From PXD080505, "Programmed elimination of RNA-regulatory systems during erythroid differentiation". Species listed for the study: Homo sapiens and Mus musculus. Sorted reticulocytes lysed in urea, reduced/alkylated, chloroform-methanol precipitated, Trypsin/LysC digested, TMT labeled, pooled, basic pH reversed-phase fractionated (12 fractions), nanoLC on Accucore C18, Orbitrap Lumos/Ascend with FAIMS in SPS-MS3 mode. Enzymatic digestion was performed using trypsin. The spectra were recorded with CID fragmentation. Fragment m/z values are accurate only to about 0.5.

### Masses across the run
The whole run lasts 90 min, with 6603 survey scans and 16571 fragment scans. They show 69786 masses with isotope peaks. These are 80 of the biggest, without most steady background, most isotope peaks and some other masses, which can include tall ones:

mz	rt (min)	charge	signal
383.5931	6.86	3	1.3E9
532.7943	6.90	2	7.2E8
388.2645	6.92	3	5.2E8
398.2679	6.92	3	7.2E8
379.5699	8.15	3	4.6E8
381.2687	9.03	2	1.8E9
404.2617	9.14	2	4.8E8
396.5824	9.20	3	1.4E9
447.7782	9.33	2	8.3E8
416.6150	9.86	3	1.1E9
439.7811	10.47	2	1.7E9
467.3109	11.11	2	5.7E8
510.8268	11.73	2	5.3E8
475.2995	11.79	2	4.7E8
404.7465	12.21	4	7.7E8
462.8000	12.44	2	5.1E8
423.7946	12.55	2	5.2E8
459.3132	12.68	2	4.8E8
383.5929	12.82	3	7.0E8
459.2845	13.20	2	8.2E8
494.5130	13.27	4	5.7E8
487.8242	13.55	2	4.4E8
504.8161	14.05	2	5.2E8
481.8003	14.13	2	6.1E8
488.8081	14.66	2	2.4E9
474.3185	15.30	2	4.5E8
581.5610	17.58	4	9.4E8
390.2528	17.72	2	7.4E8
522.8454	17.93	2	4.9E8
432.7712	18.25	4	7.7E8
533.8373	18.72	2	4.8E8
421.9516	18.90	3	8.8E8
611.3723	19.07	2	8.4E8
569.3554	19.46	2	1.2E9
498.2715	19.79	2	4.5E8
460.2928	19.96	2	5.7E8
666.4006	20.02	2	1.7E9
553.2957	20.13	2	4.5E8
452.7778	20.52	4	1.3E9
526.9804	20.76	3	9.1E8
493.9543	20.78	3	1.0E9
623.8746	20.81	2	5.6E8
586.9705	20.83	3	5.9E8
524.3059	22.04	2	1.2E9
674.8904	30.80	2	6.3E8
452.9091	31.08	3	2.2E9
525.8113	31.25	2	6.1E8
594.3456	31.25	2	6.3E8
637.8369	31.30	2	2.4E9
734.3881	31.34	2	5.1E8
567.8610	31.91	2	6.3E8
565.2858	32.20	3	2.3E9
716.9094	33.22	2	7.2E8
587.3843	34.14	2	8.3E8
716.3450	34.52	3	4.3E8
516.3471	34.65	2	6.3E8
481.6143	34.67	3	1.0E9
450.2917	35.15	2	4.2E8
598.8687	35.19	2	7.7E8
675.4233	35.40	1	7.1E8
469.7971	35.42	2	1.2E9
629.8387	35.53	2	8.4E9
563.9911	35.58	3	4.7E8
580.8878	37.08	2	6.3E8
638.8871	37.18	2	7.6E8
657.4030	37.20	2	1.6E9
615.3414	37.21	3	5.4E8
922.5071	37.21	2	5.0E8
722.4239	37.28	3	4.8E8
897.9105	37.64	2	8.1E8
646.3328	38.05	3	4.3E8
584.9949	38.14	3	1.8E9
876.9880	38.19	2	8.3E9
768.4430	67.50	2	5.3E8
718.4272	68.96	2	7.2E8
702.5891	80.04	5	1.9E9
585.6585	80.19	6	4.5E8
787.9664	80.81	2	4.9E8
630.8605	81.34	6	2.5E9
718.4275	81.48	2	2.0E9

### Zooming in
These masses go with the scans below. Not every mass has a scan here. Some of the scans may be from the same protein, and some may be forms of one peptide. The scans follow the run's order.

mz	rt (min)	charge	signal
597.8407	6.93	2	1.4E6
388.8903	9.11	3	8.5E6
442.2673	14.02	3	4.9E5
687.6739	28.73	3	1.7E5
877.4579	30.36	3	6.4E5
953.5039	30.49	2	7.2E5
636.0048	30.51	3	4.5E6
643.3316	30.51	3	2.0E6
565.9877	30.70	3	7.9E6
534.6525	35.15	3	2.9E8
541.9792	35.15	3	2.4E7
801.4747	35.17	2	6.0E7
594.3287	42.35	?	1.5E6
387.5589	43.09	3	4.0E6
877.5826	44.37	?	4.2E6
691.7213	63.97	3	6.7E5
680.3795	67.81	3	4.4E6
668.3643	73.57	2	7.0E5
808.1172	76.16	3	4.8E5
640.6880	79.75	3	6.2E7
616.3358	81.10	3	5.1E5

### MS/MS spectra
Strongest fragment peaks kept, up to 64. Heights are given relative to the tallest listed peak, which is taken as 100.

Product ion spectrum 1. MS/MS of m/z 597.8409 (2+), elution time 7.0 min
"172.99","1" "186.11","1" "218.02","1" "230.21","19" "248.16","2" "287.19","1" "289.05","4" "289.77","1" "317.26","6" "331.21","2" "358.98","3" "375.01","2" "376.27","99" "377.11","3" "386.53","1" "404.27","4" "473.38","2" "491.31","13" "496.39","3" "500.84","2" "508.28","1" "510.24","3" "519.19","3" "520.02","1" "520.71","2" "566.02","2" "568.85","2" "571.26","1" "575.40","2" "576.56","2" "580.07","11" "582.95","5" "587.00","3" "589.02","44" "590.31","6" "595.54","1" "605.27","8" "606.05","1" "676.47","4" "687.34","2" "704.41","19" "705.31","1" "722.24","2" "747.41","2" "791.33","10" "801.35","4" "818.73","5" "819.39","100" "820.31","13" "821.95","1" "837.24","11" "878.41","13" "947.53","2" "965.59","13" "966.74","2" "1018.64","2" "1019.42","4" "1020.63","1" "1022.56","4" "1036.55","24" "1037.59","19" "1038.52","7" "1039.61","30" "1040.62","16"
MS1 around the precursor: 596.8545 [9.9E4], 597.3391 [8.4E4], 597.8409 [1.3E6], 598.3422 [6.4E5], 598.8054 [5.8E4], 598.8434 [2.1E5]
Marked peaks: 590.31 -> y3 +VDK(+229.16); 878.41 -> y6 +SSN; 317.26 -> b1 +(+229.16)-S; 404.27 -> b2 +S; 605.27 -> b4 +SN; 819.39 -> b6 +VD; 801.35 -> b6-H2O; 676.47 -> a5; 376.27 -> y1 or a2; 491.31 -> y2 or b3; 704.41 -> y4 or b5; 791.33 -> y5 or a6; 589.02 -> p-H2O(2+); 820.31 -> b6 M+1
Call: (+229.16)-SSSNVDK(+229.16) (prob. 0.99)
From: Rho-associated protein kinase 1 (Rock1, P70335)

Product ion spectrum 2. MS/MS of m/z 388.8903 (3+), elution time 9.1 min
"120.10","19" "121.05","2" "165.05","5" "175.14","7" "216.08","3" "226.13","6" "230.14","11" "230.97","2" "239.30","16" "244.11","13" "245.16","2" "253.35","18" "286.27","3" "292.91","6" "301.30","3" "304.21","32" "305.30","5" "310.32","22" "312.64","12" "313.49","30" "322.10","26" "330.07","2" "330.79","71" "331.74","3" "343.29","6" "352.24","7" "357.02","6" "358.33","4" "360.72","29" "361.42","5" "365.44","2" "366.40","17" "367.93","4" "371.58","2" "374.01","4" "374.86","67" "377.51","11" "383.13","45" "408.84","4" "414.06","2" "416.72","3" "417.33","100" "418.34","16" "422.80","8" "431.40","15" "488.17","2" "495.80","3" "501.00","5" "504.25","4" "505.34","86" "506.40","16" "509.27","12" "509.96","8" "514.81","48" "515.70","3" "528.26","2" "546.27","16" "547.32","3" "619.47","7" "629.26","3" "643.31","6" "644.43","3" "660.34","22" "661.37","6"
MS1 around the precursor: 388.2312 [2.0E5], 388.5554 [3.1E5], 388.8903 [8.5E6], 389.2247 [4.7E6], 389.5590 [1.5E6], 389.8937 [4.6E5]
Marked peaks: 175.14 -> y1 +R; 304.21 -> y2 +E; 417.33 -> y3 +L; 546.27 -> y4 +E; 660.34 -> y5 +N; 330.79 -> y5(2+); 509.27 -> y6(2+) +K(+229.16); 505.34 -> b2 +FK(+229.16); 253.35 -> b2(2+); 619.47 -> b3 +N; 310.32 -> b3(2+); 374.86 -> b4(2+) +E; 431.40 -> b5(2+) +L; 495.80 -> b6(2+) +E; 383.13 -> p-H2O(3+); 120.10 -> immonium F; 418.34 -> y3 M+1; 506.40 -> b2 M+1; 547.32 -> y4 M+1; 661.37 -> y5 M+1
Call: FK(+229.16)NELER (prob. 0.99)
From: Eukaryotic translation initiation factor 2 subunit 3, X-linked (Eif2s3x, Q9Z0N1) (or a close relative)

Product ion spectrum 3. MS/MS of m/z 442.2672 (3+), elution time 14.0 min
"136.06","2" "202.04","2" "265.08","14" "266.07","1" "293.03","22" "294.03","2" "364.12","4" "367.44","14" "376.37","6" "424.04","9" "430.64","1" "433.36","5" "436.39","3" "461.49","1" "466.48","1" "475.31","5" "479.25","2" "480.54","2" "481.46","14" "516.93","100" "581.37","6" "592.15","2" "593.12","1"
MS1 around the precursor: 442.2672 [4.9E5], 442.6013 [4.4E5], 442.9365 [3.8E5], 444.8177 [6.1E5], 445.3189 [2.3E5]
Marked peaks: 376.37 -> y1 +K(+229.16); 367.44 -> y2(2+) +K(+229.16); 424.04 -> y3(2+) +L; 481.46 -> y4(2+) +D; 516.93 -> y5(2+) +A; 581.37 -> y6(2+) +E; 293.03 -> b2 +YE; 364.12 -> b3 +A; 475.31 -> b6(2+) +DLK(+229.16); 265.08 -> a2; 436.39 -> p-H2O(3+)
Call: YEADLK(+229.16)K(+229.16) (prob. 0.99)
From: CCR4-NOT transcription complex subunit 3 (Cnot3, Q8K0V4)

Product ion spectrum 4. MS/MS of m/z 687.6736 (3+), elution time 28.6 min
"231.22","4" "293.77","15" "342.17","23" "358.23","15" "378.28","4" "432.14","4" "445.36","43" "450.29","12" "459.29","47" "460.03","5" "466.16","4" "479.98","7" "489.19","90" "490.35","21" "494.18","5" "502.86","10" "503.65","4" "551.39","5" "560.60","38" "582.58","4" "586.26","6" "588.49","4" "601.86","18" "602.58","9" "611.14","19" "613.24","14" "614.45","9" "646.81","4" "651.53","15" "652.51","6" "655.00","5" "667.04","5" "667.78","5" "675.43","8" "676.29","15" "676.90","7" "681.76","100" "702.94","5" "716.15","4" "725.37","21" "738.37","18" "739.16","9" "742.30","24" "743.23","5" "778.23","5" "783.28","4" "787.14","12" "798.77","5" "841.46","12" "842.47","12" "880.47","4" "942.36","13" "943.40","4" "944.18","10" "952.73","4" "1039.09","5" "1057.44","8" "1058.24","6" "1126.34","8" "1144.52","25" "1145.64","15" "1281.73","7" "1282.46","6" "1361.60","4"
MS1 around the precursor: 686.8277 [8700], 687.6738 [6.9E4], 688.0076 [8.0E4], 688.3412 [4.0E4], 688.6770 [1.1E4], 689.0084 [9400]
Marked peaks: 466.16 -> y3 +YQR; 613.24 -> y4 +F; 742.30 -> y5 +E; 841.46 -> y6 +V; 942.36 -> y7 +T; 1057.44 -> y8 +D; 1144.52 -> y9 +S; 738.37 -> y12(2+) +PPH; 787.14 -> y13(2+) +P; 358.23 -> b1 +(+229.16)-Q; 489.19 -> b2 +M; 586.26 -> b3 +P; 293.77 -> b3(2+); 342.17 -> b4(2+) +P; 459.29 -> b6(2+) +PH; 502.86 -> b7(2+) +S; 560.60 -> b8(2+) +D; 611.14 -> b9(2+) +T; 944.18 -> b14(2+); 1361.60 -> y11-NH3; 551.39 -> b8-H2O(2+); 601.86 -> b9-H2O(2+); 651.53 -> b10-H2O(2+); 681.76 -> p-H2O(3+); 490.35 -> b2 M+1; 743.23 -> y5 M+1; 943.40 -> y7 M+1; 1058.24 -> y8 M+1; 1145.64 -> y9 M+1
Call: (+229.16)-QMPPPHSDTVEFYQR (prob. 0.99)
From: CCR4-NOT transcription complex subunit 3 (Cnot3, Q8K0V4)

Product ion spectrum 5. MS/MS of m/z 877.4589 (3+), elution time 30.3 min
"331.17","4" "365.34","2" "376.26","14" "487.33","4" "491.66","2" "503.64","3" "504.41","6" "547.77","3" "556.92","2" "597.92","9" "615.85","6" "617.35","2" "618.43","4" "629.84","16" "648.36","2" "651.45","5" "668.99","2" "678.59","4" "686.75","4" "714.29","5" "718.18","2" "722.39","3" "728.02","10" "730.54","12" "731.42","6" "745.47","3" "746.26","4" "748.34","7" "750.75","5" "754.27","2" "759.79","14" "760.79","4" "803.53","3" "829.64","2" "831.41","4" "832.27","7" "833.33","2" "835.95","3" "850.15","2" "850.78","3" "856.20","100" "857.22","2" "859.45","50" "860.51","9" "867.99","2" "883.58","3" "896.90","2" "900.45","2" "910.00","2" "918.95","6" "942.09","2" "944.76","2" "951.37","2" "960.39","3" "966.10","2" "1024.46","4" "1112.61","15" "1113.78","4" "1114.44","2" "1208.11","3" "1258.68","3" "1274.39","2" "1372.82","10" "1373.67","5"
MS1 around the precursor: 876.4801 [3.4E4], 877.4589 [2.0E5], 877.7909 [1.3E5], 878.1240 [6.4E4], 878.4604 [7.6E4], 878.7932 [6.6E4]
Marked peaks: 376.26 -> y1 +K(+229.16); 504.41 -> y2 +Q; 730.54 -> y4 +PE; 831.41 -> y5 +T; 1112.61 -> y8 +PAL; 1372.82 -> y10 +PY; 618.43 -> b4; 1024.46 -> b8; 1258.68 -> b10 +PH; 629.84 -> b10(2+); 759.79 -> b12(2+) +PY; 900.45 -> b15(2+) +PAL; 487.33 -> y2-NH3; 859.45 -> b7-H2O; 331.17 -> a1; 731.42 -> y4 M+1; 860.51 -> b7-H2O M+1; 1113.78 -> y8 M+1; 1373.67 -> y10 M+1
Call: (+229.16)-ESTATGTM(+15.99)PHPYPALTPEQK(+229.16) (prob. 0.99)
From: Fructose-bisphosphate aldolase (Aldoa, A6ZI44)

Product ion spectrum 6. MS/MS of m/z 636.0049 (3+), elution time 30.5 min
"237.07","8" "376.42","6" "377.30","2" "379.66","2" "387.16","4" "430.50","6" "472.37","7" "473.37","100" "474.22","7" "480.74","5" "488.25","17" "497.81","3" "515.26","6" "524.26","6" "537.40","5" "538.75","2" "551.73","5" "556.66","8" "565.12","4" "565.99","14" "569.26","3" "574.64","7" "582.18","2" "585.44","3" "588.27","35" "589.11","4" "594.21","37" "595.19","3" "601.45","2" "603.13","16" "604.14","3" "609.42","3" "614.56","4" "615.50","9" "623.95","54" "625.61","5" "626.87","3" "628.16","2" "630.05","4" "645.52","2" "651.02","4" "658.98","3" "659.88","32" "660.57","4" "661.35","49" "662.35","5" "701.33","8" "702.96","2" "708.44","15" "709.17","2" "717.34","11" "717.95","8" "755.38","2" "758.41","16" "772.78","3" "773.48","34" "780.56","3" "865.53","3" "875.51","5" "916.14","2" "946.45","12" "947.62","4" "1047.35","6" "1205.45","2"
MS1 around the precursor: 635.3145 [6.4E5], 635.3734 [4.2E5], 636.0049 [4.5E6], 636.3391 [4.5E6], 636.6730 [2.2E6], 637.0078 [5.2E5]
Marked peaks: 473.37 -> y2 +PK(+229.16); 588.27 -> y3 +D; 701.33 -> y4 +L; 480.74 -> y7(2+) +TTG; 661.35 -> b4; 946.45 -> b7 +PGM; 524.26 -> b8(2+) +T; 1205.45 -> b10 +TG; 603.13 -> b10(2+); 659.88 -> b11(2+) +L; 717.34 -> b12(2+) +D; 594.21 -> b10-H2O(2+); 708.44 -> b12-H2O(2+); 565.99 -> b9-H2O(2+) or y9-H2O(2+); 758.41 -> y5 or b5; 474.22 -> y2 M+1; 589.11 -> y3 M+1; 662.35 -> b4 M+1; 947.62 -> b7 M+1
Call: (+229.16)-DSTQPGMTTGLDPK(+229.16) (prob. 0.99)
From: LIM domain-containing protein 1 (Limd1, Q9QXD8)

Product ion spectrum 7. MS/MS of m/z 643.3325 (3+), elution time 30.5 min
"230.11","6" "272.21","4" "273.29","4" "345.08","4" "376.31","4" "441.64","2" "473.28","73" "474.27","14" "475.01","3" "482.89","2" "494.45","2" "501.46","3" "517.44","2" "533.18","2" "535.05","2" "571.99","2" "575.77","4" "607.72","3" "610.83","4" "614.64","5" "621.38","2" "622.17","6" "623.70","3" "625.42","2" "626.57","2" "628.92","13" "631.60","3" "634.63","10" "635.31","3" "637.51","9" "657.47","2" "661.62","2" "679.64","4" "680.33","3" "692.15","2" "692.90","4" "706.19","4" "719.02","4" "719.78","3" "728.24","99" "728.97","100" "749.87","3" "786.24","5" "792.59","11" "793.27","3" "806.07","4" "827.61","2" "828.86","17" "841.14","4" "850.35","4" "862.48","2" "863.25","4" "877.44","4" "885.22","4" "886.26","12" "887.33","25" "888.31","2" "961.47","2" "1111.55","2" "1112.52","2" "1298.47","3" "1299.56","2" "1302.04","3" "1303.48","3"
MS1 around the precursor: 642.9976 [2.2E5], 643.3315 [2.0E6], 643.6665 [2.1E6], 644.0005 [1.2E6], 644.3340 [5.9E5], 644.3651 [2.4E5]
Marked peaks: 376.31 -> y1 +K(+229.16); 473.28 -> y2 +P; 634.63 -> y10(2+); 792.59 -> y13(2+) +STQ; 345.08 -> b1 +(+229.16)-D; 533.18 -> b3 +ST; 728.24 -> b12(2+); 637.51 -> p-H2O(3+); 474.27 -> y2 M+1
Call: (+229.16)-DSTQPGMTTGLDPK(+229.16) plus a sodium ion in place of a proton (+21.982 Da), site not determined (prob. 0.90)
From: LIM domain-containing protein 1 (Limd1, Q9QXD8)

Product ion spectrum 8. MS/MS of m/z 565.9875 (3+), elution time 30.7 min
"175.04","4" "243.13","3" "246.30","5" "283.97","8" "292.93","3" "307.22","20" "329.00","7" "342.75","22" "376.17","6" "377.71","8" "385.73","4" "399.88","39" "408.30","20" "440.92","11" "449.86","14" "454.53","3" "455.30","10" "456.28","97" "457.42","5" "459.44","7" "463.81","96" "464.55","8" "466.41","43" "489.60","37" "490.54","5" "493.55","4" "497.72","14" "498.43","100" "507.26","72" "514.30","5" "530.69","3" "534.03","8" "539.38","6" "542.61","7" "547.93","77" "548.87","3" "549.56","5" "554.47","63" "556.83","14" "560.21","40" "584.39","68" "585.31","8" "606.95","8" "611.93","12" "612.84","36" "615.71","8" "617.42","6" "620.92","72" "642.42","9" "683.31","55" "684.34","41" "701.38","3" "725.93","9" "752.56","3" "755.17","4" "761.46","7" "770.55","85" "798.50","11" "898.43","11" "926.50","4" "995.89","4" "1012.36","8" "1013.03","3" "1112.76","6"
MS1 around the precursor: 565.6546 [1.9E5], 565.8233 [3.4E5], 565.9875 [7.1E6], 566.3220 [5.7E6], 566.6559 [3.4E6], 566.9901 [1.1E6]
Marked peaks: 175.04 -> y1 +R; 246.30 -> y2 +A; 456.28 -> y4 +PL; 584.39 -> y5 +Q; 292.93 -> y5(2+); 683.31 -> y6 +V; 770.55 -> y7 +S; 385.73 -> y7(2+); 898.43 -> y8 +Q; 449.86 -> y8(2+); 1012.36 -> y9 +N; 542.61 -> y10(2+) +A; 466.41 -> b2 +(+229.16)-VH; 307.22 -> b3(2+) +F; 798.50 -> b5 +AN; 399.88 -> b5(2+); 926.50 -> b6 +Q; 463.81 -> b6(2+); 1112.76 -> b8 +SV; 556.83 -> b8(2+); 620.92 -> b9(2+) +Q; 725.93 -> b11(2+) +PL; 761.46 -> b12(2+) +A; 440.92 -> y8-H2O(2+); 547.93 -> b8-H2O(2+); 611.93 -> b9-H2O(2+); 507.26 -> b7(2+) or y9(2+); 560.21 -> p-H2O(3+); 457.42 -> y4 M+1
Call: (+229.16)-VHFANQSVQPLAR (prob. 0.99)
From: Cilia- and flagella-associated protein 36 (Cfap36, Q8C6E0)

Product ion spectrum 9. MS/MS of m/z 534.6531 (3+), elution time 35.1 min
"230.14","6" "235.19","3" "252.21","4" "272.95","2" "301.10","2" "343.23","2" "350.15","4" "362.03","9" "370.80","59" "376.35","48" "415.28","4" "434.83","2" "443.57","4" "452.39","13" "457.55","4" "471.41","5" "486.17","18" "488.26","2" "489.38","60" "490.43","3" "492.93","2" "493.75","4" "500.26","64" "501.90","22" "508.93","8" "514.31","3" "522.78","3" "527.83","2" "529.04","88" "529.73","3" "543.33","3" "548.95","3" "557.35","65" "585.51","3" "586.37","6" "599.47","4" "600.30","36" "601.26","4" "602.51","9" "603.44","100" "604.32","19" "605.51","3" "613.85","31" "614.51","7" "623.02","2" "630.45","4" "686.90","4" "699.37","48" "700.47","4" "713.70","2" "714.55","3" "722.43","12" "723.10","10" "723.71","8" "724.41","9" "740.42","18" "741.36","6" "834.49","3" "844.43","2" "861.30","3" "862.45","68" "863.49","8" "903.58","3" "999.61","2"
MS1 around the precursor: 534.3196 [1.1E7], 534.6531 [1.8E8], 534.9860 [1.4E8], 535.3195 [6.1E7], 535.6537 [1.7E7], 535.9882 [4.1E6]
Marked peaks: 376.35 -> y1 +K(+229.16); 489.38 -> y2 +L; 603.44 -> y3 +N; 740.42 -> y4 +H; 370.80 -> y4(2+); 903.58 -> y5 +Y; 452.39 -> y5(2+); 501.90 -> y6(2+) +V; 630.45 -> y9(2+) +GAE; 343.23 -> b1 +(+229.16)-I; 600.30 -> b4 +GAE; 699.37 -> b5 +V; 350.15 -> b5(2+); 862.45 -> b6 +Y; 999.61 -> b7 +H; 500.26 -> b7(2+); 557.35 -> b8(2+) +N; 613.85 -> b9(2+) +L; 586.37 -> y3-NH3; 722.43 -> y4-H2O; 844.43 -> b6-H2O; 490.43 -> y2 M+1; 601.26 -> b4 M+1; 604.32 -> y3 M+1; 700.47 -> b5 M+1; 741.36 -> y4 M+1; 863.49 -> b6 M+1
Call: (+229.16)-IGAEVYHNLK(+229.16) (prob. 0.99)
From: Alpha-enolase (Eno1, P17182)

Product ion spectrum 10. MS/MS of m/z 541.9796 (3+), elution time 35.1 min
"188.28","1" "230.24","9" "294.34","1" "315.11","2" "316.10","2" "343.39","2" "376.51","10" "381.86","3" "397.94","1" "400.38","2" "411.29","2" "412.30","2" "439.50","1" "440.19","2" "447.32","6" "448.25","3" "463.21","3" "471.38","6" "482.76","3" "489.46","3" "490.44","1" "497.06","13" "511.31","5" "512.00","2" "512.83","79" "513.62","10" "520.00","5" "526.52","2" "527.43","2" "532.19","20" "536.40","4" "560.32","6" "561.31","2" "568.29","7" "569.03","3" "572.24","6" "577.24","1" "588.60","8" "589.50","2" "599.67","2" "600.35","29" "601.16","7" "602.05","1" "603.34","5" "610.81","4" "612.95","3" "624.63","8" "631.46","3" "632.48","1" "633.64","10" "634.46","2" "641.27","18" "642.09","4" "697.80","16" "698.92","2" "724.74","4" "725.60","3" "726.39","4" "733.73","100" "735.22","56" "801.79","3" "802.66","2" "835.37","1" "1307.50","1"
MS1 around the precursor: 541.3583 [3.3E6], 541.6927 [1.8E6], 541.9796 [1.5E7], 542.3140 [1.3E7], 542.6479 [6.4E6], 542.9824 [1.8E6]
Marked peaks: no ion series assigned
Call: unidentified

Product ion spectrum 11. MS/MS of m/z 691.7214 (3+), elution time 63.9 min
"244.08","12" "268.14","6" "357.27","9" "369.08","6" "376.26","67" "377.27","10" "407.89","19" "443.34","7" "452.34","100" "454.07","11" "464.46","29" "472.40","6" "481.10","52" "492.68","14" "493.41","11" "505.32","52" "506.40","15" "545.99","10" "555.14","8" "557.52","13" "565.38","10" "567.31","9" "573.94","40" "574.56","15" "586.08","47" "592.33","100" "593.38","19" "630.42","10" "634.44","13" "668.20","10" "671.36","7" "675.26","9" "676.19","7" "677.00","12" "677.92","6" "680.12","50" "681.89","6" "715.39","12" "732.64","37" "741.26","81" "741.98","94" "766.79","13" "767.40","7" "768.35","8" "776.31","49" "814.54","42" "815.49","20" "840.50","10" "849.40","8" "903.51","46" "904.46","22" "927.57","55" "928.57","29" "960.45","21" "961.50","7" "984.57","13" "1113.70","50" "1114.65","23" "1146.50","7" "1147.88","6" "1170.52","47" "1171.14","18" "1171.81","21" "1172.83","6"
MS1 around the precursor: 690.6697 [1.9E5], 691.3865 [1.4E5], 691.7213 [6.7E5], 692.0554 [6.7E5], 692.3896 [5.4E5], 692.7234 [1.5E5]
Marked peaks: 376.26 -> y1 +K(+229.16); 505.32 -> y2 +E; 592.33 -> y3 +S; 903.51 -> y6 +PIT; 452.34 -> y6(2+); 960.45 -> y7 +G; 481.10 -> y7(2+); 1146.50 -> y9 +GE; 573.94 -> y9(2+); 630.42 -> y10(2+) +L; 680.12 -> y11(2+) +V; 715.39 -> b4; 814.54 -> b5 +V; 407.89 -> b5(2+); 927.57 -> b6 +L; 464.46 -> b6(2+); 984.57 -> b7 +G; 492.68 -> b7(2+); 1113.70 -> b8 +E; 557.52 -> b8(2+); 1170.52 -> b9 +G; 586.08 -> b9(2+); 634.44 -> b10(2+) +P; 741.26 -> b12(2+) +IT; 681.89 -> b11-H2O(2+); 732.64 -> b12-H2O(2+); 840.50 -> b14-H2O(2+); 377.27 -> y1 M+1; 506.40 -> y2 M+1; 593.38 -> y3 M+1; 815.49 -> b5 M+1; 904.46 -> y6 M+1; 928.57 -> b6 M+1; 961.50 -> y7 M+1; 1114.65 -> b8 M+1
Call: (+229.16)-EIDQVLGEGPITSEK(+229.16) (prob. 0.99)
From: Cytochrome P450 20A1 (Cyp20a1, Q8BKE6)

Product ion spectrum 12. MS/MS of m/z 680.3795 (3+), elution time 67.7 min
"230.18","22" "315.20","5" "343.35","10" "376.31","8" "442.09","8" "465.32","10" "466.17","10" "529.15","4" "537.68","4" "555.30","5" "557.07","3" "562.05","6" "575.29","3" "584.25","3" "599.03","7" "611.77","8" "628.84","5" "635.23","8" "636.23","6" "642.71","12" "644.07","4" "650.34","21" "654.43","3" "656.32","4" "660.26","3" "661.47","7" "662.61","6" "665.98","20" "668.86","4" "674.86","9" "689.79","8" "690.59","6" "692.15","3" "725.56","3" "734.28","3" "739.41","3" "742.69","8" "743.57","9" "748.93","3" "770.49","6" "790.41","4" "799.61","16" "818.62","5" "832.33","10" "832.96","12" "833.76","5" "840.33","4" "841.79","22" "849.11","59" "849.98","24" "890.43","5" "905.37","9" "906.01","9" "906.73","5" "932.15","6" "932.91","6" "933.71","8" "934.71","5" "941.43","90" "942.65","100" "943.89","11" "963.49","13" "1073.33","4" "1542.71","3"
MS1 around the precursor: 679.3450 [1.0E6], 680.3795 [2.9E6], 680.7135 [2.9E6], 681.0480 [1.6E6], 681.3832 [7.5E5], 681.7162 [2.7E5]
Marked peaks: 376.31 -> y1 +K(+229.16); 661.47 -> y4 +VGE; 1073.33 -> y7 +C(+57.02)TE(+21.98); 635.23 -> y9(2+) +PV; 799.61 -> y12(2+) +LTN; 849.11 -> y13(2+) +V; 343.35 -> b1 +(+229.16)-I; 656.32 -> b4 +VLT; 770.49 -> b5 +N; 689.79 -> b10(2+); 739.41 -> b11(2+) +V; 832.33 -> b13(2+) +GE; 790.41 -> y12-H2O(2+); 315.20 -> a1
Call: (+229.16)-IVLTNPVC(+57.02)TEVGEK(+229.16) with a sodium ion in place of a proton (+21.982 Da); the site is not settled (prob. 0.90)
From: Eukaryotic translation initiation factor 2 subunit 3, X-linked (Eif2s3x, Q9Z0N1) (or a close relative)

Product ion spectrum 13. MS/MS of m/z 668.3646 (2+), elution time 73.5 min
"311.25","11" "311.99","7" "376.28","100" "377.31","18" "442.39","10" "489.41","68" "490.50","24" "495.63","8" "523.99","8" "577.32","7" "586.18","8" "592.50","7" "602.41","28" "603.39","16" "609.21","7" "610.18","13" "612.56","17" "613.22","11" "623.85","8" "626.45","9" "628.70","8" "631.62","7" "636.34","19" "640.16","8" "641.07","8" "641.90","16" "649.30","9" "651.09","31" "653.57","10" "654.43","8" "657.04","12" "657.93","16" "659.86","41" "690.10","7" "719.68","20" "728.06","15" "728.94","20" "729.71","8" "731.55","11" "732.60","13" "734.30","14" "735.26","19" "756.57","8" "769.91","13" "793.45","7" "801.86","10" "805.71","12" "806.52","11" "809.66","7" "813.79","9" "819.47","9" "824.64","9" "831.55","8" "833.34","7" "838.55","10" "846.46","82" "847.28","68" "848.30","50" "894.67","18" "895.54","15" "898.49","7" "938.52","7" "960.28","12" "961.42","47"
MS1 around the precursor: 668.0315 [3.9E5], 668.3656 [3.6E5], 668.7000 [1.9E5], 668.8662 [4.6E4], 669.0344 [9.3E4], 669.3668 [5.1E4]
Marked peaks: 376.28 -> y1 +K(+229.16); 489.41 -> y2 +L; 602.41 -> y3 +I; 731.55 -> y4 +E; 894.67 -> y5 +Y; 311.25 -> b2 +FY; 734.30 -> b5 +MYE; 577.32 -> a4; 377.31 -> y1 M+1; 490.50 -> y2 M+1
Call: FYMYEILK(+229.16) (prob. 0.50); alternatively FYMYELLK(+229.16) (prob. 0.50)
I/L variants: identical fragment masses.
From: Casein kinase II subunit alpha' (Csnk2a2, O54833) (or a close relative)

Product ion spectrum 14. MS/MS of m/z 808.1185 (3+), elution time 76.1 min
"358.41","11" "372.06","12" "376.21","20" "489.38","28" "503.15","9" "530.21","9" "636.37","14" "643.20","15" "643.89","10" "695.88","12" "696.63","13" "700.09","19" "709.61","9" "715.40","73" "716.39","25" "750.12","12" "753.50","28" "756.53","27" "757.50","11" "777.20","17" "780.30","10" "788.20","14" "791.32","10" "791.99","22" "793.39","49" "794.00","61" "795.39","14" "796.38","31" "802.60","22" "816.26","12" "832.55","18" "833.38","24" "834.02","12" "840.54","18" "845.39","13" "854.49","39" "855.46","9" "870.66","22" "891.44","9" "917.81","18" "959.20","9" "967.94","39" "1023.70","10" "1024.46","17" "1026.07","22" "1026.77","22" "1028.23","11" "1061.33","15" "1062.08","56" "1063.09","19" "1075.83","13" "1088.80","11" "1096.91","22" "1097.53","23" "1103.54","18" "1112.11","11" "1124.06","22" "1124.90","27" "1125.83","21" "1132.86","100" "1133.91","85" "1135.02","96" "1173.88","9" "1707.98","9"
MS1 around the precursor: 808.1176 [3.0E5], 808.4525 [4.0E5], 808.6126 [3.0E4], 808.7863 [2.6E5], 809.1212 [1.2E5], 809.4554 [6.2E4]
Marked peaks: no ion series assigned
Call: not identified

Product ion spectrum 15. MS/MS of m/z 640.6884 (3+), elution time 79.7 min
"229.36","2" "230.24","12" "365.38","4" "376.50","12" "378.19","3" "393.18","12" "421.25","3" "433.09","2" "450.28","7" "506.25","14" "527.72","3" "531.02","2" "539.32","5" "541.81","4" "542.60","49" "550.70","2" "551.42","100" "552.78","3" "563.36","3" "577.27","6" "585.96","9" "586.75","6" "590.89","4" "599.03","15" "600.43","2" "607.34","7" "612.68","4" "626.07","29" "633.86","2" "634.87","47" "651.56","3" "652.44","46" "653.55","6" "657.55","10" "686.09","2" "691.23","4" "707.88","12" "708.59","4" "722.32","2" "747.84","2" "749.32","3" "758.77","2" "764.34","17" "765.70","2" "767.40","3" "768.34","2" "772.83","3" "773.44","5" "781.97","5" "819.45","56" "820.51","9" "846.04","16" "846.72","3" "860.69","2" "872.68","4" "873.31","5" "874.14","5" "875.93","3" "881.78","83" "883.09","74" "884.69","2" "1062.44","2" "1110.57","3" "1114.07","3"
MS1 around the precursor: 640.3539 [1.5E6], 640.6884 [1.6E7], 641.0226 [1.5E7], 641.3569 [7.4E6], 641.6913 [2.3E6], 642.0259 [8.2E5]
Marked peaks: no ion series assigned
Call: none found

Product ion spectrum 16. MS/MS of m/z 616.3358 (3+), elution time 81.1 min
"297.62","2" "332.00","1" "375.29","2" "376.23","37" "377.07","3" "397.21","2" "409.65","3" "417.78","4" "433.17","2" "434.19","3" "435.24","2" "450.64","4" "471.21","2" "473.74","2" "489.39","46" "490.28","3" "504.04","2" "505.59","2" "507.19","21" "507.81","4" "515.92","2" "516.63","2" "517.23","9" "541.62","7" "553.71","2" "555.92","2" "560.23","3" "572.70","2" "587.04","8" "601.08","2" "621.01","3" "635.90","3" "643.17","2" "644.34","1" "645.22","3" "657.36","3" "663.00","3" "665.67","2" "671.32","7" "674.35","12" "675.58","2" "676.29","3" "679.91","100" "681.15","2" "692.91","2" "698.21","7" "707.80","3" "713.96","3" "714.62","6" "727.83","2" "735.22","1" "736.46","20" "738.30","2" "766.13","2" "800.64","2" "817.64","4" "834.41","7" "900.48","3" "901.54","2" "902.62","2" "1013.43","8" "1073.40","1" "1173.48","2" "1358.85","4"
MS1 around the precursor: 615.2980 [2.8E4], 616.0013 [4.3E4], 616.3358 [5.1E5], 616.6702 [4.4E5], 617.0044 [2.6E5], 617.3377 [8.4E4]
Marked peaks: 376.23 -> y1 +K(+229.16); 489.39 -> y2 +L; 560.23 -> y3 +A; 674.35 -> y4 +N; 834.41 -> y5 +C(+57.02); 417.78 -> y5(2+); 900.48 -> b5; 450.64 -> b5(2+); 1013.43 -> b6 +L; 507.19 -> b6(2+); 1173.48 -> b7 +C(+57.02); 679.91 -> b9(2+) +NA; 736.46 -> b10(2+) +L; 657.36 -> y4-NH3; 377.07 -> y1 M+1; 490.28 -> y2 M+1
Call: (+229.16)-SSYFWLC(+57.02)NALK(+229.16) (prob. 0.99)
From: Glutamine--tRNA ligase (Qars1, Q8BML9)

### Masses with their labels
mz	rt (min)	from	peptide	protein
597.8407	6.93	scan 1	(+229.16)-SSSNVDK(+229.16)	Rock1
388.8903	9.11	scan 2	FK(+229.16)NELER	Eif2s3x (or a close relative)
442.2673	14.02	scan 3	YEADLK(+229.16)K(+229.16)	Cnot3
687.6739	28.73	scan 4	(+229.16)-QMPPPHSDTVEFYQR	Cnot3
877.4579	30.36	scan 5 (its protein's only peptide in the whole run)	(+229.16)-ESTATGTM(+15.99)PHPYPALTPEQK(+229.16)	Aldoa (rests on one peptide)
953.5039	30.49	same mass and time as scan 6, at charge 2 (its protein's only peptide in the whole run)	(+229.16)-DSTQPGMTTGLDPK(+229.16)	Limd1 (rests on one peptide)
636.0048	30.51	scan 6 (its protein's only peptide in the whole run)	(+229.16)-DSTQPGMTTGLDPK(+229.16)	Limd1 (rests on one peptide)
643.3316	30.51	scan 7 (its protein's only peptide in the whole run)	(+229.16)-DSTQPGMTTGLDPK(+229.16) and a sodium ion in place of a proton (+21.982 Da), position not fixed by the fragments	Limd1 (rests on one peptide)
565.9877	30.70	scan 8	(+229.16)-VHFANQSVQPLAR	Cfap36
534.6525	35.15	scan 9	(+229.16)-IGAEVYHNLK(+229.16)	Eno1
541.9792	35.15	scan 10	unknown	-
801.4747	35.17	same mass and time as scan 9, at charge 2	(+229.16)-IGAEVYHNLK(+229.16)	Eno1
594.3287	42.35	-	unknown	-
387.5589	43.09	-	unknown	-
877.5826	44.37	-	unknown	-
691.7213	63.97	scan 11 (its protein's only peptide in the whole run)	(+229.16)-EIDQVLGEGPITSEK(+229.16)	Cyp20a1 (rests on one peptide)
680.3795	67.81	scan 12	(+229.16)-IVLTNPVC(+57.02)TEVGEK(+229.16) plus a sodium ion in place of a proton (+21.982 Da), site not determined	Eif2s3x (or a close relative)
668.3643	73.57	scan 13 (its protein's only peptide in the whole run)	FYMYEILK(+229.16) (I or L uncertain)	Csnk2a2 (or a close relative) (rests on one peptide)
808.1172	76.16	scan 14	unknown	-
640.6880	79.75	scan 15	unknown	-
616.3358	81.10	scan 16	(+229.16)-SSYFWLC(+57.02)NALK(+229.16)	Qars1

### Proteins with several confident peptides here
- Scans 2 and 12: 2 peptides of Eukaryotic translation initiation factor 2 subunit 3, X-linked (Eif2s3x, Q9Z0N1). These scans cover residues 69-75 and 427-440 of its 472 residues. Each could also come from a close relative.
- Scans 3 and 4: 2 peptides of CCR4-NOT transcription complex subunit 3 (Cnot3, Q8K0V4). These scans cover residues 44-50 and 649-663 of its 751 residues.